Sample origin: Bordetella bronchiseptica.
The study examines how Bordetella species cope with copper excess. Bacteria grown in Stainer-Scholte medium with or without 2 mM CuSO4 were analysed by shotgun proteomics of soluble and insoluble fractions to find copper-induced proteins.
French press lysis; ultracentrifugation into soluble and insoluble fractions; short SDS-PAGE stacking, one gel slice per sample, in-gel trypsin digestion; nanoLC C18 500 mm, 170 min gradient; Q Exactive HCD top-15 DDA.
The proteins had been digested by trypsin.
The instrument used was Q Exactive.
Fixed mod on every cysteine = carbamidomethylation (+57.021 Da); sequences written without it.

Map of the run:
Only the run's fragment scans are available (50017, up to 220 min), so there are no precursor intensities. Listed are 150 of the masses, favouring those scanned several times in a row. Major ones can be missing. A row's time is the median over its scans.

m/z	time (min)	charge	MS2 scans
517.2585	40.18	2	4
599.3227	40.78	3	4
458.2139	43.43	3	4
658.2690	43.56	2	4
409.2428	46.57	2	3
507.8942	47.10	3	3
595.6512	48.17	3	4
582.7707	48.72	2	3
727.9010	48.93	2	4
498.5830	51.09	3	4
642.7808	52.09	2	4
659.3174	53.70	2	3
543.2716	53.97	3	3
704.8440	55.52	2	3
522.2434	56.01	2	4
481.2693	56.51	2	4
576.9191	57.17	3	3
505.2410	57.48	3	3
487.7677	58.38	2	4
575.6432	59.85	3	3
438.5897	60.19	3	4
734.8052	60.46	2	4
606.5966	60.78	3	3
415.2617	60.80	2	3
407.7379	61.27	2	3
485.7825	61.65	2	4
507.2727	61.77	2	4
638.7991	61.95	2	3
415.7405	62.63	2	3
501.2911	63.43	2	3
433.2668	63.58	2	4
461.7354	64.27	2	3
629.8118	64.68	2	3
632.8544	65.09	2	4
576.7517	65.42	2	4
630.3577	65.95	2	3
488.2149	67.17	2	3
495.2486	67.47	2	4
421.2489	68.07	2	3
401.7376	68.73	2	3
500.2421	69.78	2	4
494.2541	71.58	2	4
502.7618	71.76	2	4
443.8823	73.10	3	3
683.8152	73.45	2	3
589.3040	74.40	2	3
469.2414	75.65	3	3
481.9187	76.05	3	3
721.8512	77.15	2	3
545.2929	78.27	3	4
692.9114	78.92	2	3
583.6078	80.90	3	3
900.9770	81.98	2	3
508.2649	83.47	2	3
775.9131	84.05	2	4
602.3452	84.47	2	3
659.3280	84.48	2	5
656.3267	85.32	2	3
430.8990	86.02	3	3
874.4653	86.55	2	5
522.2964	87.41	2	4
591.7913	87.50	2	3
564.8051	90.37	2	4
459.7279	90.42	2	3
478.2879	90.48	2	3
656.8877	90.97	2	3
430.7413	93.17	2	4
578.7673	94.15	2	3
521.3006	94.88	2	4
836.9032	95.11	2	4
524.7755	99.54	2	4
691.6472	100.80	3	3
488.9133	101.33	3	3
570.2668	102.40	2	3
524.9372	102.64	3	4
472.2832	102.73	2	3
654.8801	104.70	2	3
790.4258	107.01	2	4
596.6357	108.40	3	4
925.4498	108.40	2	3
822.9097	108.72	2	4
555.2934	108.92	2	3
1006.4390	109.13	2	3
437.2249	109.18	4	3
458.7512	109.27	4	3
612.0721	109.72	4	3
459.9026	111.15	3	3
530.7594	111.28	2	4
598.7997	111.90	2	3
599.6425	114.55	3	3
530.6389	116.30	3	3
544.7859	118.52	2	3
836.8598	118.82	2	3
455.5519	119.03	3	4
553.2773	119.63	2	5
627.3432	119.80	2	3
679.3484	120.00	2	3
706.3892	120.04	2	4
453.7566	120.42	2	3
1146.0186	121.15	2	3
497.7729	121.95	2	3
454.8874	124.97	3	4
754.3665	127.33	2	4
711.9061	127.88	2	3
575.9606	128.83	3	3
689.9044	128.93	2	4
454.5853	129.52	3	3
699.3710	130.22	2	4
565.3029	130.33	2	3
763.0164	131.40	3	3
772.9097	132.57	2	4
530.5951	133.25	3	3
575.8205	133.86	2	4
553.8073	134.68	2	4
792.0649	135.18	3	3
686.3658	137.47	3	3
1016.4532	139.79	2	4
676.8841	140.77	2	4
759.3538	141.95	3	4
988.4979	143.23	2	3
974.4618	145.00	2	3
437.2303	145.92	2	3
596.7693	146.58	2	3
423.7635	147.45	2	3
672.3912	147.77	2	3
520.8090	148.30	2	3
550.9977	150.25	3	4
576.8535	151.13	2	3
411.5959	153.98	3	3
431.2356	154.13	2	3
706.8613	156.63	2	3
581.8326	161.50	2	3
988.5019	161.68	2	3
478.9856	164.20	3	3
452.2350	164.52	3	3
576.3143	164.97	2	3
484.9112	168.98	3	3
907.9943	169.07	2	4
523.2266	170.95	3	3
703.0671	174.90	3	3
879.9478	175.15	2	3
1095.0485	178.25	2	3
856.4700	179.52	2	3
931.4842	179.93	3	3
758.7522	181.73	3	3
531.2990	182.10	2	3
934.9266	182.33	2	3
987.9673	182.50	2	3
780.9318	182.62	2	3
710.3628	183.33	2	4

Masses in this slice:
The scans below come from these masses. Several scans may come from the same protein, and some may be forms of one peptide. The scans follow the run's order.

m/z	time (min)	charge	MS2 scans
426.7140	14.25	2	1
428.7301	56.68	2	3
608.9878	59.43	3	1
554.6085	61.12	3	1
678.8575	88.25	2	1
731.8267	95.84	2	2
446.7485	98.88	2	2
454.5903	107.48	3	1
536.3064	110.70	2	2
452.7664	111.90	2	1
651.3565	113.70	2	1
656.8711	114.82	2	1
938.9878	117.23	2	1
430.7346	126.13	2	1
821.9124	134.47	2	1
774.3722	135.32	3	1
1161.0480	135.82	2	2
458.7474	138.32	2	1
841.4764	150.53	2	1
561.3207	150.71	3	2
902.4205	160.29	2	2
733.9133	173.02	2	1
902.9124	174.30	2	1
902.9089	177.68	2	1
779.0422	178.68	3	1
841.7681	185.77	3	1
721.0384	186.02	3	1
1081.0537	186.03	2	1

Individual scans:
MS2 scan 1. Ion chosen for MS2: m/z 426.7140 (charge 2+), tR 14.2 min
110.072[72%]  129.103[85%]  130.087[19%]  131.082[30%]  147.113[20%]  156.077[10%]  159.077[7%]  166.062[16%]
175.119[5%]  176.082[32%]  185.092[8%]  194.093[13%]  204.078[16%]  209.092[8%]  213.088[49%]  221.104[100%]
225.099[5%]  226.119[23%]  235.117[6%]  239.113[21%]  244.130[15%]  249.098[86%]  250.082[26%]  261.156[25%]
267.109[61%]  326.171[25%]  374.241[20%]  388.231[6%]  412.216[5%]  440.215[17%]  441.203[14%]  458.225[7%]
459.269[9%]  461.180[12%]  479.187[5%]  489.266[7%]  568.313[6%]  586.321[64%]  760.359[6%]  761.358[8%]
Peptide matches: {"EHPDLNK": "confident"}
Protein: Alkyl hydroperoxide reductase C (L490_3592, A0ABR4RPL5)
Identified fragments:
110.072 imm(H)
129.103 y1-H2O
130.087 y1-NH3
147.113 y1
185.092 int PD-CO
213.088 int PD
235.117 int HP
239.113 a2
244.130 y2-NH3
249.098 b2-H2O
261.156 y2
267.109 b2
326.171 int PDL
374.241 y3
440.215 int PDLN
461.180 b4-H2O
479.187 b4
489.266 y4
568.313 y5-H2O
586.321 y5

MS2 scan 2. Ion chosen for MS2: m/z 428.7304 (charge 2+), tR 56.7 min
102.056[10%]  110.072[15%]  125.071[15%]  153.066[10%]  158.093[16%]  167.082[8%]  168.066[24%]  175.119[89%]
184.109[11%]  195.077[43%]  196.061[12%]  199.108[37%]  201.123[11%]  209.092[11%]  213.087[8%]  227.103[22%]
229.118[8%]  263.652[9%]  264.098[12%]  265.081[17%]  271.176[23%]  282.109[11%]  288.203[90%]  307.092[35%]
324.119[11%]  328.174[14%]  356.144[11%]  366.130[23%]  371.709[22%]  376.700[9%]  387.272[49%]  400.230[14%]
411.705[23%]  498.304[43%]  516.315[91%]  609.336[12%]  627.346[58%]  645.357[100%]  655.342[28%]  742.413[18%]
Peptide matches: {"NPEEVLR": "confident"}
Protein: Alkyl hydroperoxide reductase C (L490_3592, A0ABR4RPL5)
Identified fragments:
102.056 imm(E)
158.093 y1-NH3
175.119 y1
184.109 a2
195.077 b2-NH3
199.108 int PE-CO
201.123 int EV-CO
209.092 int PE-H2O
227.103 int PE
229.118 int EV
271.176 y2-NH3
288.203 y2
324.119 b3-NH3
356.144 int PEE
371.709 y6 2+
387.272 y3
498.304 y4-H2O
516.315 y4
627.346 y5-H2O
645.357 y5
742.413 y6

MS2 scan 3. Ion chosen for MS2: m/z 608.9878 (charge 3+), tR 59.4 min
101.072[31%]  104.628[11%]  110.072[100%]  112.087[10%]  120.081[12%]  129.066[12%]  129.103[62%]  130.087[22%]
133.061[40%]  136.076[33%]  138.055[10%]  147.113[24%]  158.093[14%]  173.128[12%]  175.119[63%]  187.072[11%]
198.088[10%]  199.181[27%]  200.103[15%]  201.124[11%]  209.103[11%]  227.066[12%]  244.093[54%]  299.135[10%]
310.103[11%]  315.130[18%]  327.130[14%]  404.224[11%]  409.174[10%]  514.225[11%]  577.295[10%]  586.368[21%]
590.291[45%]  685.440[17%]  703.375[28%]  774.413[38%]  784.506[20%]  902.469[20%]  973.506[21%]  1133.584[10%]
Peptide matches: {"LIADAHANITEVHHQR": "tentative"}
Protein: Threonine ammonia-lyase (ilvA_1, A0ABR4RKX5), if the peptide is right
Identified fragments:
101.072 imm(Q)
110.072 imm(H)
112.087 imm(R-NH3)
158.093 y1-NH3
175.119 y1
199.181 a2
577.295 y4
902.469 b9-NH3
1133.584 y9
Probably mixed in: DQAQAIGESAAR (2+, m/z 608.80): b2 244.093, b3 315.130, y4 404.224, b5 514.225, y6 590.291, y7 703.375, y8 774.413, y10 973.506

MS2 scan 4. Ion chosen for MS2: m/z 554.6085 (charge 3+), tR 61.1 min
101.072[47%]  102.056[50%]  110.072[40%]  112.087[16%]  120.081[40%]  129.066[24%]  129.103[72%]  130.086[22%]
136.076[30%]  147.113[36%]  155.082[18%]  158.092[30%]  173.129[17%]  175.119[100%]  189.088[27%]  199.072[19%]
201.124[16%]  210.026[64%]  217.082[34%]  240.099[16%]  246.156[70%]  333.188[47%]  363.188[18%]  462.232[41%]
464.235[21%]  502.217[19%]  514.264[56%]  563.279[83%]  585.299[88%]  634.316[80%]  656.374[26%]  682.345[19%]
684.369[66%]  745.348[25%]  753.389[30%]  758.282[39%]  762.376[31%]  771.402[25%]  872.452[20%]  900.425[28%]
Peptide matches: {"LREDAVSEQATEASR": "confident"}
Protein: Aspartyl/glutamyl-tRNA(Asn/Gln) amidotransferase subunit C (gatC, Q7WEV2)
Identified fragments:
101.072 imm(Q)
102.056 imm(E)
112.087 imm(R-NH3)
158.092 y1-NH3
175.119 y1
189.088 int SE-CO
199.072 int SE-H2O
217.082 int SE
333.188 y3
462.232 y4
514.264 b4
563.279 y5
585.299 b5
634.316 y6
656.374 a6
684.369 b6
745.348 y7-NH3
753.389 b7-H2O
762.376 y7
771.402 b7

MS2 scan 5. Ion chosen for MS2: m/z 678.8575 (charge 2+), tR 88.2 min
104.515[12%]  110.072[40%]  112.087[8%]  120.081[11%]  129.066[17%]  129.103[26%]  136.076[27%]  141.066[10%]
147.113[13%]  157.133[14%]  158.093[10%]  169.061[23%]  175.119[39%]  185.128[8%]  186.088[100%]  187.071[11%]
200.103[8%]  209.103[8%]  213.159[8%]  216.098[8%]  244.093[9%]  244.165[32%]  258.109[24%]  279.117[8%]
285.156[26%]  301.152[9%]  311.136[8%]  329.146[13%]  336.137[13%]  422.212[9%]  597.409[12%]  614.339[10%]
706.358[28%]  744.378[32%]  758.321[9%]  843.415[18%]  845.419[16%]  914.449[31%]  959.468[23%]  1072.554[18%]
Peptide matches: {"GQVLNTPFTHSR": "confident"}
Protein: Threonine ammonia-lyase (ilvA_1, A0ABR4RKX5)
Identified fragments:
110.072 imm(H)
112.087 imm(R-NH3)
120.081 imm(F)
158.093 a2
169.061 b2-NH3
175.119 y1
186.088 b2
213.159 int VL
216.098 int NT
285.156 b3
744.378 y6
845.419 y7
959.468 y8
1072.554 y9
Probably mixed in: EGAAIAHGMELTR (2+, m/z 678.34): b2 187.071, b3 258.109, b4 329.146, y6 706.358, y7 843.415, y8 914.449

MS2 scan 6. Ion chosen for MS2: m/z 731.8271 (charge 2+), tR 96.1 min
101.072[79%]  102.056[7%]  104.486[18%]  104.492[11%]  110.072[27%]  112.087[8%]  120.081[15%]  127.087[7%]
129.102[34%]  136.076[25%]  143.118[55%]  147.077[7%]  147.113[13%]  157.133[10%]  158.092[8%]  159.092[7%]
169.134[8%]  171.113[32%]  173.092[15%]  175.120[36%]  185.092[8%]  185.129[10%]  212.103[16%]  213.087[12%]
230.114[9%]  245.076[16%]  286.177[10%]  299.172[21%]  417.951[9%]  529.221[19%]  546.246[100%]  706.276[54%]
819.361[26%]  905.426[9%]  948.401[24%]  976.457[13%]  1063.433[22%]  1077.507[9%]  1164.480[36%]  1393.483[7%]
Peptide matches: {"GLQTDELCPCNR": "confident"}
Protein: Alkyl hydroperoxide reductase C (L490_3592, A0ABR4RPL5)
Identified fragments:
101.072 imm(Q)
102.056 imm(E)
112.087 imm(R-NH3)
143.118 a2
158.092 y1-NH3
171.113 b2
175.120 y1
212.103 int QT-H2O
230.114 int QT
245.076 int DE
299.172 b3
529.221 y4-NH3
546.246 y4
706.276 y5
819.361 y6
948.401 y7
1063.433 y8
1164.480 y9

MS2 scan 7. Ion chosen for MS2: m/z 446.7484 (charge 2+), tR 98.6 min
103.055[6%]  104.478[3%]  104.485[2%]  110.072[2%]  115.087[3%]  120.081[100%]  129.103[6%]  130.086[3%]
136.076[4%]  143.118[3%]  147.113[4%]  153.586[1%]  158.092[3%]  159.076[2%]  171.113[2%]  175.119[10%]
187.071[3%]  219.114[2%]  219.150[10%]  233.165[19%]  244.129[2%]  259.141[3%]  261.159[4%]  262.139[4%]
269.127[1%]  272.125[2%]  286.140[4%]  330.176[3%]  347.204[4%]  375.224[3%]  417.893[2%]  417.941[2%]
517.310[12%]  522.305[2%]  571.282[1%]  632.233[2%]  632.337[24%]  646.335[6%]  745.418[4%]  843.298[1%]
Peptide matches: {"FLDAVATR": "confident"}
Protein: ATP-binding protein Uup (uup, A0ABR4RAA0)
Identified fragments:
120.081 imm(F)
143.118 int AV-CO
158.092 y1-NH3
159.076 int DA-CO
171.113 int AV
175.119 y1
187.071 int DA
233.165 a2
259.141 y2-NH3
261.159 b2
286.140 int DAV
330.176 y3-NH3
347.204 y3
517.310 y5
632.337 y6
745.418 y7

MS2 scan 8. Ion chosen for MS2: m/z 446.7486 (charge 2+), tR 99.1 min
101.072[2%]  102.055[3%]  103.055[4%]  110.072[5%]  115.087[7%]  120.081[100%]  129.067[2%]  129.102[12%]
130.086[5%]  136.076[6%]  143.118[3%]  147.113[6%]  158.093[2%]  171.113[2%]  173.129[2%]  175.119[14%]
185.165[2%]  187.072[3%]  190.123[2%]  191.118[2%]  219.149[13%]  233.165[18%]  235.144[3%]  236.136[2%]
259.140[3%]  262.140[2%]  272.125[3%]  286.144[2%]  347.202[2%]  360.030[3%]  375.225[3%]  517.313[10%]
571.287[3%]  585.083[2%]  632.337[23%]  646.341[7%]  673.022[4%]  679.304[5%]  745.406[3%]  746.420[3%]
Same precursor as scan 7. Recurring here: scan 7's y1, y3, y5, y6 and y7.
Peptide matches: {"FLDAVATR": "confident"}
Protein: ATP-binding protein Uup (uup, A0ABR4RAA0)
Identified fragments:
120.081 imm(F)
143.118 int AV-CO
158.093 y1-NH3
171.113 int AV
175.119 y1
187.072 int DA
233.165 a2
259.140 y2-NH3
347.202 y3
517.313 y5
632.337 y6
745.406 y7

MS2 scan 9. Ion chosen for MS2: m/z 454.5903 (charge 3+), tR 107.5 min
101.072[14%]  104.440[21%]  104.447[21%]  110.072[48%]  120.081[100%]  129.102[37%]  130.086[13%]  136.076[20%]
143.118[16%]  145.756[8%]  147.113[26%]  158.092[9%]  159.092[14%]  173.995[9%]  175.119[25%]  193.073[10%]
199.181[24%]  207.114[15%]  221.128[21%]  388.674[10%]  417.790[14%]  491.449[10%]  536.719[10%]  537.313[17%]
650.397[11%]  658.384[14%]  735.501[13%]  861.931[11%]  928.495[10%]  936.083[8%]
Peptide matches: no reliable match

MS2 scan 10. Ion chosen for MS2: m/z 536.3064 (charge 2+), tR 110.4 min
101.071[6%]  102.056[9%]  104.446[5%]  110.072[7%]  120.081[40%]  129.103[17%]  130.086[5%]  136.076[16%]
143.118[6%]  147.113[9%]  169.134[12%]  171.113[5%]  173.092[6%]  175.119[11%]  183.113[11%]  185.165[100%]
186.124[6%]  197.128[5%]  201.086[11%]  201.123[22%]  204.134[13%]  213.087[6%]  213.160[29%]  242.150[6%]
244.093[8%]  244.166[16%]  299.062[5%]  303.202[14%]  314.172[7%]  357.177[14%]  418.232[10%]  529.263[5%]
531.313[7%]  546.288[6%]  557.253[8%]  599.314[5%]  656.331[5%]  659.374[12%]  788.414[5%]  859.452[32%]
Peptide matches: {"LVAELQDVGK": "confident"}
Protein: ATP-binding protein Uup (uup, A0ABR4RAA0)
Identified fragments:
101.071 imm(Q)
102.056 imm(E)
129.103 y1-H2O
130.086 y1-NH3
143.118 int VA-CO
147.113 y1
171.113 int VA
173.092 int AE-CO
185.165 a2
186.124 y2-H2O
201.086 int AE
204.134 y2
213.160 b2
242.150 int LQ
244.093 int QD
303.202 y3
314.172 int AEL
357.177 int LQD
418.232 y4
529.263 y5-NH3
546.288 y5
659.374 y6
788.414 y7
859.452 y8

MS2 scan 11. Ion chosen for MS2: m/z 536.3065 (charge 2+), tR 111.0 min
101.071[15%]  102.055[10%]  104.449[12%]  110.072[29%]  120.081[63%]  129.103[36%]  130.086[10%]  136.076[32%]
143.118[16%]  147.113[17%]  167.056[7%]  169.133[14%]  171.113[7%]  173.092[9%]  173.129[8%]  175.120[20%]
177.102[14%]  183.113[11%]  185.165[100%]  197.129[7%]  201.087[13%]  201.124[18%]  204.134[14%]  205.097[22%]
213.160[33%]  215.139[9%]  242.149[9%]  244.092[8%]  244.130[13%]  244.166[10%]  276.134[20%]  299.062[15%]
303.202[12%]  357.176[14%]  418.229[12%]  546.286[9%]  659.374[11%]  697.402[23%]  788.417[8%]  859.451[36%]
The same precursor as scan 10. Shared peaks include that scan's y1, y2, y3, y4, y5, y6, y7 and y8.
Peptide matches: {"LVAELQDVGK": "confident"}
Protein: ATP-binding protein Uup (uup, A0ABR4RAA0)
Identified fragments:
101.071 imm(Q)
102.055 imm(E)
129.103 y1-H2O
130.086 y1-NH3
147.113 y1
185.165 a2
204.134 y2
213.160 b2
303.202 y3
357.176 int LQD
418.229 y4
546.286 y5
659.374 y6
788.417 y7
859.451 y8

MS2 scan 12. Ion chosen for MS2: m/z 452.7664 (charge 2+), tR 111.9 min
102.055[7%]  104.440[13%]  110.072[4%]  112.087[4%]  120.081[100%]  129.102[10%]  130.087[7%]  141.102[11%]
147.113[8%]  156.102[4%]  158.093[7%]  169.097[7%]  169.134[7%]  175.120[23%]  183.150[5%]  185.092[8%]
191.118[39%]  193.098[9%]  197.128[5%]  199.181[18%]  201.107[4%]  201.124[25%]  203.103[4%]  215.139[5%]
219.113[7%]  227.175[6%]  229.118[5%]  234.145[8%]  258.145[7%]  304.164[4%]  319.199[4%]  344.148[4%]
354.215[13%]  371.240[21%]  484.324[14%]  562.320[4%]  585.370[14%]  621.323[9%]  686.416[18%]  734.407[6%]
Peptide matches: {"AFTTLPVR": "confident"}
Protein: Threonine ammonia-lyase (ilvA_1, A0ABR4RKX5)
Identified fragments:
112.087 imm(R-NH3)
120.081 imm(F)
158.093 y1-NH3
169.134 int PV-CO
175.120 y1
185.092 int TT-H2O
191.118 a2
197.128 int PV
203.103 int TT
215.139 int TL
219.113 b2
354.215 y3-NH3
371.240 y3
484.324 y4
585.370 y5
686.416 y6

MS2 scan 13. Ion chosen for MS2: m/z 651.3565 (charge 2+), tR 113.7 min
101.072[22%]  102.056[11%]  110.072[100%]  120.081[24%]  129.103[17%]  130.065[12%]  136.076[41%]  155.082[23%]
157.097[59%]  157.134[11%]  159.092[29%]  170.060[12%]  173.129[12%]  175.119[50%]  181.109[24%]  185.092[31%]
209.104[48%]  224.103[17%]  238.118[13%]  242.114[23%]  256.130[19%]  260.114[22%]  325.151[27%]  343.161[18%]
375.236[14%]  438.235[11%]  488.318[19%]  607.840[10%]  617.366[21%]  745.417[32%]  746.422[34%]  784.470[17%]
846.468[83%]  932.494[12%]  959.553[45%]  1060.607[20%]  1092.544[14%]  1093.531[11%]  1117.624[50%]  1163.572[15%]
Peptide matches: {"SPGTLTQEIVTR": "confident"}
Protein: Threonine ammonia-lyase (ilvA_1, A0ABR4RKX5)
Identified fragments:
101.072 imm(Q)
102.056 imm(E)
155.082 int PG
157.097 a2
175.119 y1
185.092 b2
224.103 b3-H2O
238.118 int PGT-H2O
242.114 b3
256.130 int PGT
325.151 b4-H2O
343.161 b4
375.236 y3
438.235 b5-H2O
488.318 y4
607.840 y11 2+
617.366 y5
745.417 y6
846.468 y7
959.553 y8
1060.607 y9
1117.624 y10

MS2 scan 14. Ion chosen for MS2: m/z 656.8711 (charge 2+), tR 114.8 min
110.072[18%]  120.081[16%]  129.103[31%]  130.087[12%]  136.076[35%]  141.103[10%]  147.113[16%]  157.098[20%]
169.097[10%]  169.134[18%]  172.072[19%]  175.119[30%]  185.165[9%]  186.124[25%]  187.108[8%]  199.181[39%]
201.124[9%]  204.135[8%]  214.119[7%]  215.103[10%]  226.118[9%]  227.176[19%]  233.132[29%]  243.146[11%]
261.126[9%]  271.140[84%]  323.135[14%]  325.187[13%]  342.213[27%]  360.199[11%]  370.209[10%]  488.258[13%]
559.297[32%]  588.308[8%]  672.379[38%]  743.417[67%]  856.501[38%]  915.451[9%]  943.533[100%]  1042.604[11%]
Peptide matches: {"VGNVSLALAQGQR": "confident"}
Protein: ATP-binding protein Uup (uup, A0ABR4RAA0)
Identified fragments:
129.103 a2
157.098 b2
169.097 int VS-H2O
172.072 int GN
175.119 y1
186.124 int NV-CO
187.108 int VS
201.124 int SL
214.119 int NV
243.146 a3
271.140 b3
342.213 a4
360.199 y3
370.209 b4
488.258 y4
559.297 y5
672.379 y6
743.417 y7
856.501 y8
943.533 y9
1042.604 y10

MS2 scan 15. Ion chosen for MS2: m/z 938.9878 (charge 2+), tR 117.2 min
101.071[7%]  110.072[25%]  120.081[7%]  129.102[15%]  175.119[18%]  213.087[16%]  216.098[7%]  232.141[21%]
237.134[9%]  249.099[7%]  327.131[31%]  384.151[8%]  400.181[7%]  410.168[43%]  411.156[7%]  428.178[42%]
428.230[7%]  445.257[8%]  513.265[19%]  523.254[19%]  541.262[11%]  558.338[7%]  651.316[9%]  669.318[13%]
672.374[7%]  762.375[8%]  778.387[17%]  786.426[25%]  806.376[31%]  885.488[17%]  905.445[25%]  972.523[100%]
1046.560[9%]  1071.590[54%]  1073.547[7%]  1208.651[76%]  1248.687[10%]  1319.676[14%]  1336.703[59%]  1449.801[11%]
Peptide matches: {"PDNTIQHVSVNNLNVGR": "confident"}
Protein: Alkyl hydroperoxide reductase C (L490_3592, A0ABR4RPL5)
Identified fragments:
101.071 imm(Q)
110.072 imm(H)
175.119 y1
213.087 b2
216.098 int NT
232.141 y2
237.134 int HV
327.131 b3
400.181 a4
410.168 b4-H2O
411.156 b4-NH3
428.178 b4
428.230 y4-NH3
445.257 y4
513.265 a5
523.254 b5-H2O
541.262 b5
558.338 y5
651.316 b6-H2O
669.318 b6
672.374 y6
778.387 a7
786.426 y7
806.376 b7
885.488 y8
905.445 b8
972.523 y9
1071.590 y10
1073.547 b10-H2O
1208.651 y11
1319.676 y12-NH3
1336.703 y12
1449.801 y13

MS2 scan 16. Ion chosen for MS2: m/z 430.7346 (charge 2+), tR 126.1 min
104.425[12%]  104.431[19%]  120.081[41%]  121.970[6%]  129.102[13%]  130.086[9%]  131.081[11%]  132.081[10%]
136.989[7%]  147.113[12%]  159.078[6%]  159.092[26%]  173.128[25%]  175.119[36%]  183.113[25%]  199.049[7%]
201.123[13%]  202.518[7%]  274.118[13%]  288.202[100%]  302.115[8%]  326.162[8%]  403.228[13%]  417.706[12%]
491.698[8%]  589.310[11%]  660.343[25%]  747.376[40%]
Peptide matches: {"LSAWDLR": "confident"}
Protein: ATP-binding protein Uup (uup, A0ABR4RAA0)
Identified fragments:
131.081 int SA-CO
159.078 int SA
159.092 imm(W)
173.128 a2
175.119 y1
183.113 b2-H2O
201.123 b2
274.118 int WD-CO
288.202 y2
302.115 int WD
403.228 y3
589.310 y4
660.343 y5
747.376 y6

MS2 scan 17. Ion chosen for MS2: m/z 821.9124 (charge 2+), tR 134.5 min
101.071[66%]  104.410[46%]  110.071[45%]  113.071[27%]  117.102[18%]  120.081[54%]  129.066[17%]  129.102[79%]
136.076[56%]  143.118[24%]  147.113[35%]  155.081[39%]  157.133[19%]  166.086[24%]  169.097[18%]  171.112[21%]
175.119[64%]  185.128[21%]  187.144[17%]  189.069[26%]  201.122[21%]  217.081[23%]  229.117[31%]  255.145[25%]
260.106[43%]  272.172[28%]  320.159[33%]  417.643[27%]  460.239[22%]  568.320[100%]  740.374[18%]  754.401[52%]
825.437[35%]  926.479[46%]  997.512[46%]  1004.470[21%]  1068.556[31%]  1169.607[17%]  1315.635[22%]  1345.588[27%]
Peptide matches: {"IDTGSTAATAWPGAAPR": "confident"}
Protein: L-ornithine N(alpha)-acyltransferase (L490_1237, A0ABR4R8D7)
Identified fragments:
175.119 y1
201.122 a2
229.117 b2
255.145 y2-NH3
272.172 y2
568.320 y6
754.401 y7
825.437 y8
926.479 y9
997.512 y10
1068.556 y11
1169.607 y12

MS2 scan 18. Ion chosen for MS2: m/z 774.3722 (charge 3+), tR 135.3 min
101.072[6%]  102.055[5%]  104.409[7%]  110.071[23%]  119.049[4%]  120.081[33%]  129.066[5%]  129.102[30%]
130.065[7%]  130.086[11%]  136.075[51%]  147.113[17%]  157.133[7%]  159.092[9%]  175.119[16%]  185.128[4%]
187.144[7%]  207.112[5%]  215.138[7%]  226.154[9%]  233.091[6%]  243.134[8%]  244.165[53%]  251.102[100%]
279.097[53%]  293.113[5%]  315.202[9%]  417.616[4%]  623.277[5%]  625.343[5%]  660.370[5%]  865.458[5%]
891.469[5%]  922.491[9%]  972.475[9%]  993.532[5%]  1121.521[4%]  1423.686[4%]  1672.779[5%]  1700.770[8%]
Peptide matches: {"DYVGGYDEWQAQRPAQAAAPK": "fairly confident"}
Protein: ATP-binding protein Uup (uup, A0ABR4RAA0)
Identified fragments:
101.072 imm(Q)
102.055 imm(E)
129.102 y1-H2O
130.086 y1-NH3
136.075 imm(Y)
147.113 y1
159.092 imm(W)
226.154 y2-H2O
244.165 y2
251.102 a2
279.097 b2
315.202 y3
972.475 y18 2+

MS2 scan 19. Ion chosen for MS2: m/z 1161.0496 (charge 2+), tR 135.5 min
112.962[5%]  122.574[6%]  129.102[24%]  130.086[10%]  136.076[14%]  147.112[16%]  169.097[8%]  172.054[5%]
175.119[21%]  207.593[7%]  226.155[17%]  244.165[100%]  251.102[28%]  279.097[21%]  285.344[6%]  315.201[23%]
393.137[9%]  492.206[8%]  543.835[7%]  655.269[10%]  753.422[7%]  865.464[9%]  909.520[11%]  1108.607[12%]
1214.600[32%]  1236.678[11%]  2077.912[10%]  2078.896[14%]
The same neutral mass as scan 18, at another charge and at about the same time. Recurring here: scan 18's b2, y1, y2 and y3.
Peptide matches: {"DYVGGYDEWQAQRPAQAAAPK": "confident"}
Protein: ATP-binding protein Uup (uup, A0ABR4RAA0)
Identified fragments:
129.102 y1-H2O
130.086 y1-NH3
136.076 imm(Y)
147.112 y1
169.097 int PA
226.155 y2-H2O
244.165 y2
251.102 a2
279.097 b2
315.201 y3
393.137 int GGYD
492.206 b5
655.269 b6
753.422 y8
909.520 y9
1108.607 y11
1236.678 y12
2077.912 b19

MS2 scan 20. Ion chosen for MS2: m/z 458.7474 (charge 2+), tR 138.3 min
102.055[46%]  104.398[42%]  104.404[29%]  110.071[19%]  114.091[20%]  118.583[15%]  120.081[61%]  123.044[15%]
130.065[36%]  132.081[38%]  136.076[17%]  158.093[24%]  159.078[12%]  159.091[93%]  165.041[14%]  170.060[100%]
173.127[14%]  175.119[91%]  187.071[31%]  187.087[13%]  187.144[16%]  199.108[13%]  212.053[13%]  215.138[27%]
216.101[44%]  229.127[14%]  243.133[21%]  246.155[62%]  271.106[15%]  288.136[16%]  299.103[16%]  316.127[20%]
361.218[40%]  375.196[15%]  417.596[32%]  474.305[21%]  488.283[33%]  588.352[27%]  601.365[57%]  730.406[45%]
Peptide matches: {"WELLEAR": "confident"}
Protein: ATP-binding protein Uup (uup, A0ABR4RAA0)
Identified fragments:
102.055 imm(E)
158.093 y1-NH3
159.091 imm(W)
175.119 y1
229.127 y2-NH3
246.155 y2
288.136 a2
316.127 b2
375.196 y3
488.283 y4
601.365 y5
730.406 y6

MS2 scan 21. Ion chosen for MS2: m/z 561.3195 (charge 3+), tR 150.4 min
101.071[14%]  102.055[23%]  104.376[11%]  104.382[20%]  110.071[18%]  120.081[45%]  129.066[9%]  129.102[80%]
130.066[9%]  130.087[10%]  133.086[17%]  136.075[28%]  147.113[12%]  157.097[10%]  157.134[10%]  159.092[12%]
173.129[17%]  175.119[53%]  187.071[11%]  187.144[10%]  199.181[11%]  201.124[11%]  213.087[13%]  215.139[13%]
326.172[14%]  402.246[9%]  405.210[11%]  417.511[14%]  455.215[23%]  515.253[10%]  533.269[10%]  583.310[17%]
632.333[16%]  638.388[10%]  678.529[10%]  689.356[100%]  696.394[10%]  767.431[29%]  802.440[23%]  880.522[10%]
Peptide matches: {"AIKPDIEIIGVQTER": "confident"}
Protein: Threonine ammonia-lyase (ilvA_1, A0ABR4RKX5)
Identified fragments:
101.071 imm(Q)
102.055 imm(E)
157.134 a2
175.119 y1
326.172 int PDI
405.210 y3
455.215 int PDIE
515.253 y4-H2O
533.269 y4
632.333 y5
638.388 b6
689.356 y6
767.431 b7
802.440 y7
880.522 b8

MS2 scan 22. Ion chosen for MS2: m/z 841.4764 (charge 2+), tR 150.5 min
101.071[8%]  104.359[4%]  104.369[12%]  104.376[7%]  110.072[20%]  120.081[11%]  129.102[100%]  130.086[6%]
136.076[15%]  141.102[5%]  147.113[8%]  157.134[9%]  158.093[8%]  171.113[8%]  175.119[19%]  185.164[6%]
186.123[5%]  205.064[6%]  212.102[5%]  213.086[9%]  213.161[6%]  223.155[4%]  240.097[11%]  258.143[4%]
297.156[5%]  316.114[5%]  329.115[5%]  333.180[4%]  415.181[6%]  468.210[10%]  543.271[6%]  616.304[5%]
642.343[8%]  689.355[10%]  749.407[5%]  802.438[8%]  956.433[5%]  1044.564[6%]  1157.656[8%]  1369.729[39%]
The same neutral mass as scan 21, at another charge and at about the same time. The peaks in common include that scan's y1, y6 and y7.
Peptide matches: {"AIKPDIEIIGVQTER": "confident"}
Protein: Threonine ammonia-lyase (ilvA_1, A0ABR4RKX5)
Identified fragments:
101.071 imm(Q)
157.134 a2
158.093 y1-NH3
175.119 y1
689.355 y6
749.407 y13 2+
802.438 y7
1044.564 y9
1157.656 y10
1369.729 y12

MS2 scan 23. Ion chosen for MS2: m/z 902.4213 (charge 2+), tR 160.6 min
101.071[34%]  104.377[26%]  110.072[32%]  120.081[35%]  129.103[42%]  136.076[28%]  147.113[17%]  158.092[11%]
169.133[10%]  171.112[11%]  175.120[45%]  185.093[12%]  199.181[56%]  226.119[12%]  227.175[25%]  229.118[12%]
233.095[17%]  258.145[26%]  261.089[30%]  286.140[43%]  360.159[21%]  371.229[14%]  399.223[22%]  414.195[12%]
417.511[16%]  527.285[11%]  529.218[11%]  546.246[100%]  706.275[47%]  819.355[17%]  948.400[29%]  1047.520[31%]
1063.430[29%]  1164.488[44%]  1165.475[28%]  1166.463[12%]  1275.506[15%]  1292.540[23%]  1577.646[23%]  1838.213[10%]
Relative to scan 6, this peptide measures about 341.19 Da heavier. Shared peaks include scan 6's y1, y4, y5, y6, y7, y8 and y9.
Peptide matches: {"LLDGLQTDELCPCNR": "confident"}
Protein: Alkyl hydroperoxide reductase C (L490_3592, A0ABR4RPL5)
Identified fragments:
101.071 imm(Q)
158.092 y1-NH3
171.112 int GL
175.120 y1
199.181 a2
227.175 b2
229.118 int LD
286.140 int LDG
371.229 a4
399.223 b4
414.195 int DGLQ
529.218 y4-NH3
546.246 y4
706.275 y5
819.355 y6
948.400 y7
1063.430 y8
1164.488 y9
1275.506 y10-NH3
1292.540 y10
1577.646 y13

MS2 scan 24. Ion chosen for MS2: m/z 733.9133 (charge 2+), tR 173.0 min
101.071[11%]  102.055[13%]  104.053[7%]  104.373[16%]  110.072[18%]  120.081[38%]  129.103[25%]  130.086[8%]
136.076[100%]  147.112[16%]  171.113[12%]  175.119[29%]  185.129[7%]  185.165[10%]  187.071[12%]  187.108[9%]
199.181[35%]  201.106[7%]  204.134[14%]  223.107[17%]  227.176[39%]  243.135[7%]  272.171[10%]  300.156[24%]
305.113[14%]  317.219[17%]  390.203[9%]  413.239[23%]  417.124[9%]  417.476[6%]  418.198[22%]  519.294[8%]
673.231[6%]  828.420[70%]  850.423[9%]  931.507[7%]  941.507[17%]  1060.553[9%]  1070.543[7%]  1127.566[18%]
Peptide matches: {"LLLGELPPDSGTVR": "confident"}
Protein: ATP-binding protein Uup (uup, A0ABR4RAA0)
Identified fragments:
102.055 imm(E)
175.119 y1
199.181 a2
227.176 b2
300.156 int LGE
413.239 int LLGE
519.294 y5
828.420 y8
941.507 y9
1070.543 y10
1127.566 y11

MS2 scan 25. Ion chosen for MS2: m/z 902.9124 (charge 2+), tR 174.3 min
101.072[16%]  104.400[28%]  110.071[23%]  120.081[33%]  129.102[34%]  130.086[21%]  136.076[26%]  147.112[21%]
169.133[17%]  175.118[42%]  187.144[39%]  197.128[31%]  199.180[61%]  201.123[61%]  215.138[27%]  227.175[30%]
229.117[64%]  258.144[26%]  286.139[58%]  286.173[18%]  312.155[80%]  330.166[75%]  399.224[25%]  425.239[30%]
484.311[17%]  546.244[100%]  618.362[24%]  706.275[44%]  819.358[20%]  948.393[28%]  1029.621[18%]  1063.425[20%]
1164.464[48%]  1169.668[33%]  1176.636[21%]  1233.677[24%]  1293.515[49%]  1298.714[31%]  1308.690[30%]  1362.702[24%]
Compared with scan 23, this peptide measures about 0.98 Da heavier. Recurring here: that scan's b4, y1, y4, y5, y6, y7, y8 and y9. Moved by the same mass: scan 23's y10 to 1293.515.
Peptide matches: {"LLDGLQ[Deamidated]TDELCPCNR": "confident"}
Protein: Alkyl hydroperoxide reductase C (L490_3592, A0ABR4RPL5)
Identified fragments:
175.118 y1
199.180 a2
227.175 b2
286.139 int LDG
399.224 b4
546.244 y4
706.275 y5
819.358 y6
948.393 y7
1063.425 y8
1164.464 y9
1293.515 y10

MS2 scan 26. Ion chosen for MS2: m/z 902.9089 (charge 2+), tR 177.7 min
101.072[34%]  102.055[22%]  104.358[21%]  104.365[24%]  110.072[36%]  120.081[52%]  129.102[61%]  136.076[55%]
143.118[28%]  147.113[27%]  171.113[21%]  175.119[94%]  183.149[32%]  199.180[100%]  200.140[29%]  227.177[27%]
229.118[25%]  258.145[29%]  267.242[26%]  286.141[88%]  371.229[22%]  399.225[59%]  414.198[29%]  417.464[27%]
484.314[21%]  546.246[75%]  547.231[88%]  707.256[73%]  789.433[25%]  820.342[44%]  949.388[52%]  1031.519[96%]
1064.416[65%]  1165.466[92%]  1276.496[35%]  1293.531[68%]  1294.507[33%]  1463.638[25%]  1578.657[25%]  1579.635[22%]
Same precursor as scan 25, but 3 min later. A modification may sit on another residue here, which would move the fragments between the two sites. The peaks in common include that scan's b2, b4, y1 and y10.
Peptide matches: {"LLDGLQTDELCPCN[Deamidated]R": "confident"}
Protein: Alkyl hydroperoxide reductase C (L490_3592, A0ABR4RPL5)
Identified fragments:
101.072 imm(Q)
102.055 imm(E)
143.118 int GL-CO
171.113 int GL
175.119 y1
199.180 a2
227.177 b2
229.118 int LD
286.141 int LDG
371.229 a4
399.225 b4
414.198 int DGLQ
547.231 y4
707.256 y5
820.342 y6
949.388 y7
1064.416 y8
1165.466 y9
1276.496 y10-NH3
1293.531 y10
1463.638 y12
1578.657 y13

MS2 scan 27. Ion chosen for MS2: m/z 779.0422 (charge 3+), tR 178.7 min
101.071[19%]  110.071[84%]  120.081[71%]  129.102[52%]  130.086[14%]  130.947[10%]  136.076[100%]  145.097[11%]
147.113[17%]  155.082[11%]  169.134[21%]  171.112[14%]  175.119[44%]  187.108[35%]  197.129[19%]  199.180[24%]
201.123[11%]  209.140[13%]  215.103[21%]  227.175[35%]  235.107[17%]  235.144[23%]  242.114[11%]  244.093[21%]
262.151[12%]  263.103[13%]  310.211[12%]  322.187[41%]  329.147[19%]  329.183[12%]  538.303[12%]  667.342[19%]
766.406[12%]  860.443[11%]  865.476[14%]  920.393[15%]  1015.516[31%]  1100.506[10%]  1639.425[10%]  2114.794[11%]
Peptide matches: none found

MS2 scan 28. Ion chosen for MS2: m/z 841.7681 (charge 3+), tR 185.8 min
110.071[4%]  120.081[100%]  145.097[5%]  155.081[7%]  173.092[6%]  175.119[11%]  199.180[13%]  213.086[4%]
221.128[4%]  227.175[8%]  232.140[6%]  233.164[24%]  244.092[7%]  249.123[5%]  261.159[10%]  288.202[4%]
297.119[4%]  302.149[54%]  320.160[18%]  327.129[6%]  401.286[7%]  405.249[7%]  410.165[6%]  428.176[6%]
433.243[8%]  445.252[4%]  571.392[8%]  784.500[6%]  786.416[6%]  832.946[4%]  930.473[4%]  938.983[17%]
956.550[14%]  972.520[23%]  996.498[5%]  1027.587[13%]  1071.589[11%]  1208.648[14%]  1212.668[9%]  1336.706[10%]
Against scan 15, this peptide measures about 646.32 Da heavier. Recurring here: scan 15's y1, y2, y4, y7, y9, y10, y11 and y12.
Peptide matches: {"ATFIVDPDNTIQHVSVNNLNVGR": "confident"}
Protein: Alkyl hydroperoxide reductase C (L490_3592, A0ABR4RPL5)
Identified fragments:
110.071 imm(H)
120.081 imm(F)
145.097 a2
155.081 b2-H2O
173.092 b2
175.119 y1
213.086 int DP
221.128 int TF-CO
232.140 y2
233.164 int FI-CO
249.123 int TF
261.159 int FI
302.149 b3-H2O
320.160 b3
327.129 int PDN
405.249 a4
428.176 int PDNT
433.243 b4
445.252 y4
786.416 y7
832.946 y15 2+
930.473 y17-NH3 2+
938.983 y17 2+
972.520 y9
996.498 y18 2+
1071.589 y10
1208.648 y11
1336.706 y12
Probably mixed in: LLDQGQAGDNVGILLR (2+, m/z 841.46): b2 227.175, y2 288.202, y3 401.286, y5 571.392, y7 784.500, y9 956.550, y10 1027.587, y12 1212.668

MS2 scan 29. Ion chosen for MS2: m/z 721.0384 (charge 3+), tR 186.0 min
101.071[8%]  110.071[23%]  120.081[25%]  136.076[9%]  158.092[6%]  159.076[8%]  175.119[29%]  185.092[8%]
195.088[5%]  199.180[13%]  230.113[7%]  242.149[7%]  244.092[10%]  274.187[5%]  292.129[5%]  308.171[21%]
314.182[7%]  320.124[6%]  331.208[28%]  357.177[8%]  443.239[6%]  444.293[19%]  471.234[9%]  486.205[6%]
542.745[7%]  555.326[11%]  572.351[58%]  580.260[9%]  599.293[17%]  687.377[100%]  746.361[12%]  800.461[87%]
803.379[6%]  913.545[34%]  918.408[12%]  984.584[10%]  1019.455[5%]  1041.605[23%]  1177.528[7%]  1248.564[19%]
Peptide matches: {"LGHYQFGDTTGALIDQLGVR": "confident"}
Protein: Alkyl hydroperoxide reductase C (L490_3592, A0ABR4RPL5)
Identified fragments:
101.071 imm(Q)
110.071 imm(H)
120.081 imm(F)
136.076 imm(Y)
158.092 y1-NH3
159.076 int TG
175.119 y1
195.088 int GH
230.113 int TGA
242.149 int QL
244.092 int DQ
274.187 y2
292.129 int YQ
308.171 b3
314.182 y3-NH3
320.124 int FGD
331.208 y3
357.177 int IDQ
443.239 a4
444.293 y4
471.234 b4
486.205 int GHYQ
555.326 y5-NH3
572.351 y5
580.260 b11-H2O 2+
599.293 b5
687.377 y6
746.361 b6
800.461 y7
803.379 b7
913.545 y8
918.408 b8
984.584 y9
1019.455 b9
1041.605 y10
1177.528 b11
1248.564 b12

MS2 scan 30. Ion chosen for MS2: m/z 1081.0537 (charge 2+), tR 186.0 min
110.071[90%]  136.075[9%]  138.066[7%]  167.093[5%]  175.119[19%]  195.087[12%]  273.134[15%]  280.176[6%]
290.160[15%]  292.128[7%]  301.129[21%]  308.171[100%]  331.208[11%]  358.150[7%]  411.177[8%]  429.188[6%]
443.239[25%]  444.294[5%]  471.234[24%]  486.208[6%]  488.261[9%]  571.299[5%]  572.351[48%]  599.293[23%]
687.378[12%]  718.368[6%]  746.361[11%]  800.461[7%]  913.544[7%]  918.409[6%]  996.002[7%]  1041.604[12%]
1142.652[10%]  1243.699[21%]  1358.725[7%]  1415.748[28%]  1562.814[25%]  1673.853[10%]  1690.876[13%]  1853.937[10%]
Same neutral mass as scan 29, in a different charge state and at about the same time. The peaks in common include that scan's y1, y3, y4, y5, y6, y7, y8 and y10.
Peptide matches: {"LGHYQFGDTTGALIDQLGVR": "confident"}
Protein: Alkyl hydroperoxide reductase C (L490_3592, A0ABR4RPL5)
Identified fragments:
110.071 imm(H)
136.075 imm(Y)
167.093 int GH-CO
175.119 y1
195.087 int GH
273.134 int HY-CO
280.176 a3
290.160 b3-H2O
292.128 int YQ
301.129 int HY
308.171 b3
331.208 y3
358.150 int GHY
429.188 int HYQ
443.239 a4
444.294 y4
471.234 b4
486.208 int GHYQ
571.299 a5
572.351 y5
599.293 b5
687.378 y6
718.368 a6
746.361 b6
800.461 y7
913.544 y8
918.409 b8
996.002 y18 2+
1041.604 y10
1142.652 y11
1243.699 y12
1358.725 y13
1415.748 y14
1562.814 y15
1673.853 y16-NH3
1690.876 y16
1853.937 y17

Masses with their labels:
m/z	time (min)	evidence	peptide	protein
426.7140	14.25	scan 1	EHPDLNK	Alkyl hydroperoxide reductase C (A0ABR4RPL5)
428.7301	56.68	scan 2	NPEEVLR	Alkyl hydroperoxide reductase C (A0ABR4RPL5)
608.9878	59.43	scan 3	LIADAHANITEVHHQR (uncertain)	Threonine ammonia-lyase (A0ABR4RKX5), if the peptide is right
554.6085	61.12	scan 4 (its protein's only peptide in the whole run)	LREDAVSEQATEASR	gatC (rests on one peptide)
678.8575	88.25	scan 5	GQVLNTPFTHSR	Threonine ammonia-lyase (A0ABR4RKX5)
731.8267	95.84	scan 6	GLQTDELCPCNR	Alkyl hydroperoxide reductase C (A0ABR4RPL5)
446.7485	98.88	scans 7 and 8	FLDAVATR	uup
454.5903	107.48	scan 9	unassigned	-
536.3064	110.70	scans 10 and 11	LVAELQDVGK	uup
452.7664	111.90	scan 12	AFTTLPVR	Threonine ammonia-lyase (A0ABR4RKX5)
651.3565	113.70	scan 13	SPGTLTQEIVTR	Threonine ammonia-lyase (A0ABR4RKX5)
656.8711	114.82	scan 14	VGNVSLALAQGQR	uup
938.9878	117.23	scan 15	PDNTIQHVSVNNLNVGR	Alkyl hydroperoxide reductase C (A0ABR4RPL5)
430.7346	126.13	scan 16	LSAWDLR	uup
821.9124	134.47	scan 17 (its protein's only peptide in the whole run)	IDTGSTAATAWPGAAPR	L-ornithine N(alpha)-acyltransferase (A0ABR4R8D7) (rests on one peptide)
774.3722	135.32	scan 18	DYVGGYDEWQAQRPAQAAAPK	uup
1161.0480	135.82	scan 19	DYVGGYDEWQAQRPAQAAAPK	uup
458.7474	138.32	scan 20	WELLEAR	uup
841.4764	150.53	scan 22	AIKPDIEIIGVQTER	Threonine ammonia-lyase (A0ABR4RKX5)
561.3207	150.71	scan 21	AIKPDIEIIGVQTER	Threonine ammonia-lyase (A0ABR4RKX5)
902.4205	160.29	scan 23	LLDGLQTDELCPCNR	Alkyl hydroperoxide reductase C (A0ABR4RPL5)
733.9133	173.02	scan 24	LLLGELPPDSGTVR	uup
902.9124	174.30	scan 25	LLDGLQ[Deamidated]TDELCPCNR	Alkyl hydroperoxide reductase C (A0ABR4RPL5)
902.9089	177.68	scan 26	LLDGLQTDELCPCN[Deamidated]R	Alkyl hydroperoxide reductase C (A0ABR4RPL5)
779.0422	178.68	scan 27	unassigned	-
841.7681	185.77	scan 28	ATFIVDPDNTIQHVSVNNLNVGR	Alkyl hydroperoxide reductase C (A0ABR4RPL5)
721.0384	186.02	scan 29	LGHYQFGDTTGALIDQLGVR	Alkyl hydroperoxide reductase C (A0ABR4RPL5)
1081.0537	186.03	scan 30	LGHYQFGDTTGALIDQLGVR	Alkyl hydroperoxide reductase C (A0ABR4RPL5)

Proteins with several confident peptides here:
- Scans 1, 2, 6, 15, 23, 25, 26, 28, 29 and 30: 7 peptides of Alkyl hydroperoxide reductase C (L490_3592, A0ABR4RPL5). These scans cover residues 95-121 and 131-175 of its 182 residues.
- Scans 5, 12, 13, 21 and 22: 4 peptides of Threonine ammonia-lyase (ilvA_1, A0ABR4RKX5). These scans cover residues 16-27, 191-205, 233-244 and 363-370 of its 405 residues. Scan 3 may belong here too.
- Scans 7, 8, 10, 11, 14, 16, 18, 19, 20 and 24: 7 peptides of ATP-binding protein Uup (uup, A0ABR4RAA0). These scans cover residues 182-189, 269-281, 285-294, 331-344, 485-505, 528-534 and 591-597 of its 602 residues.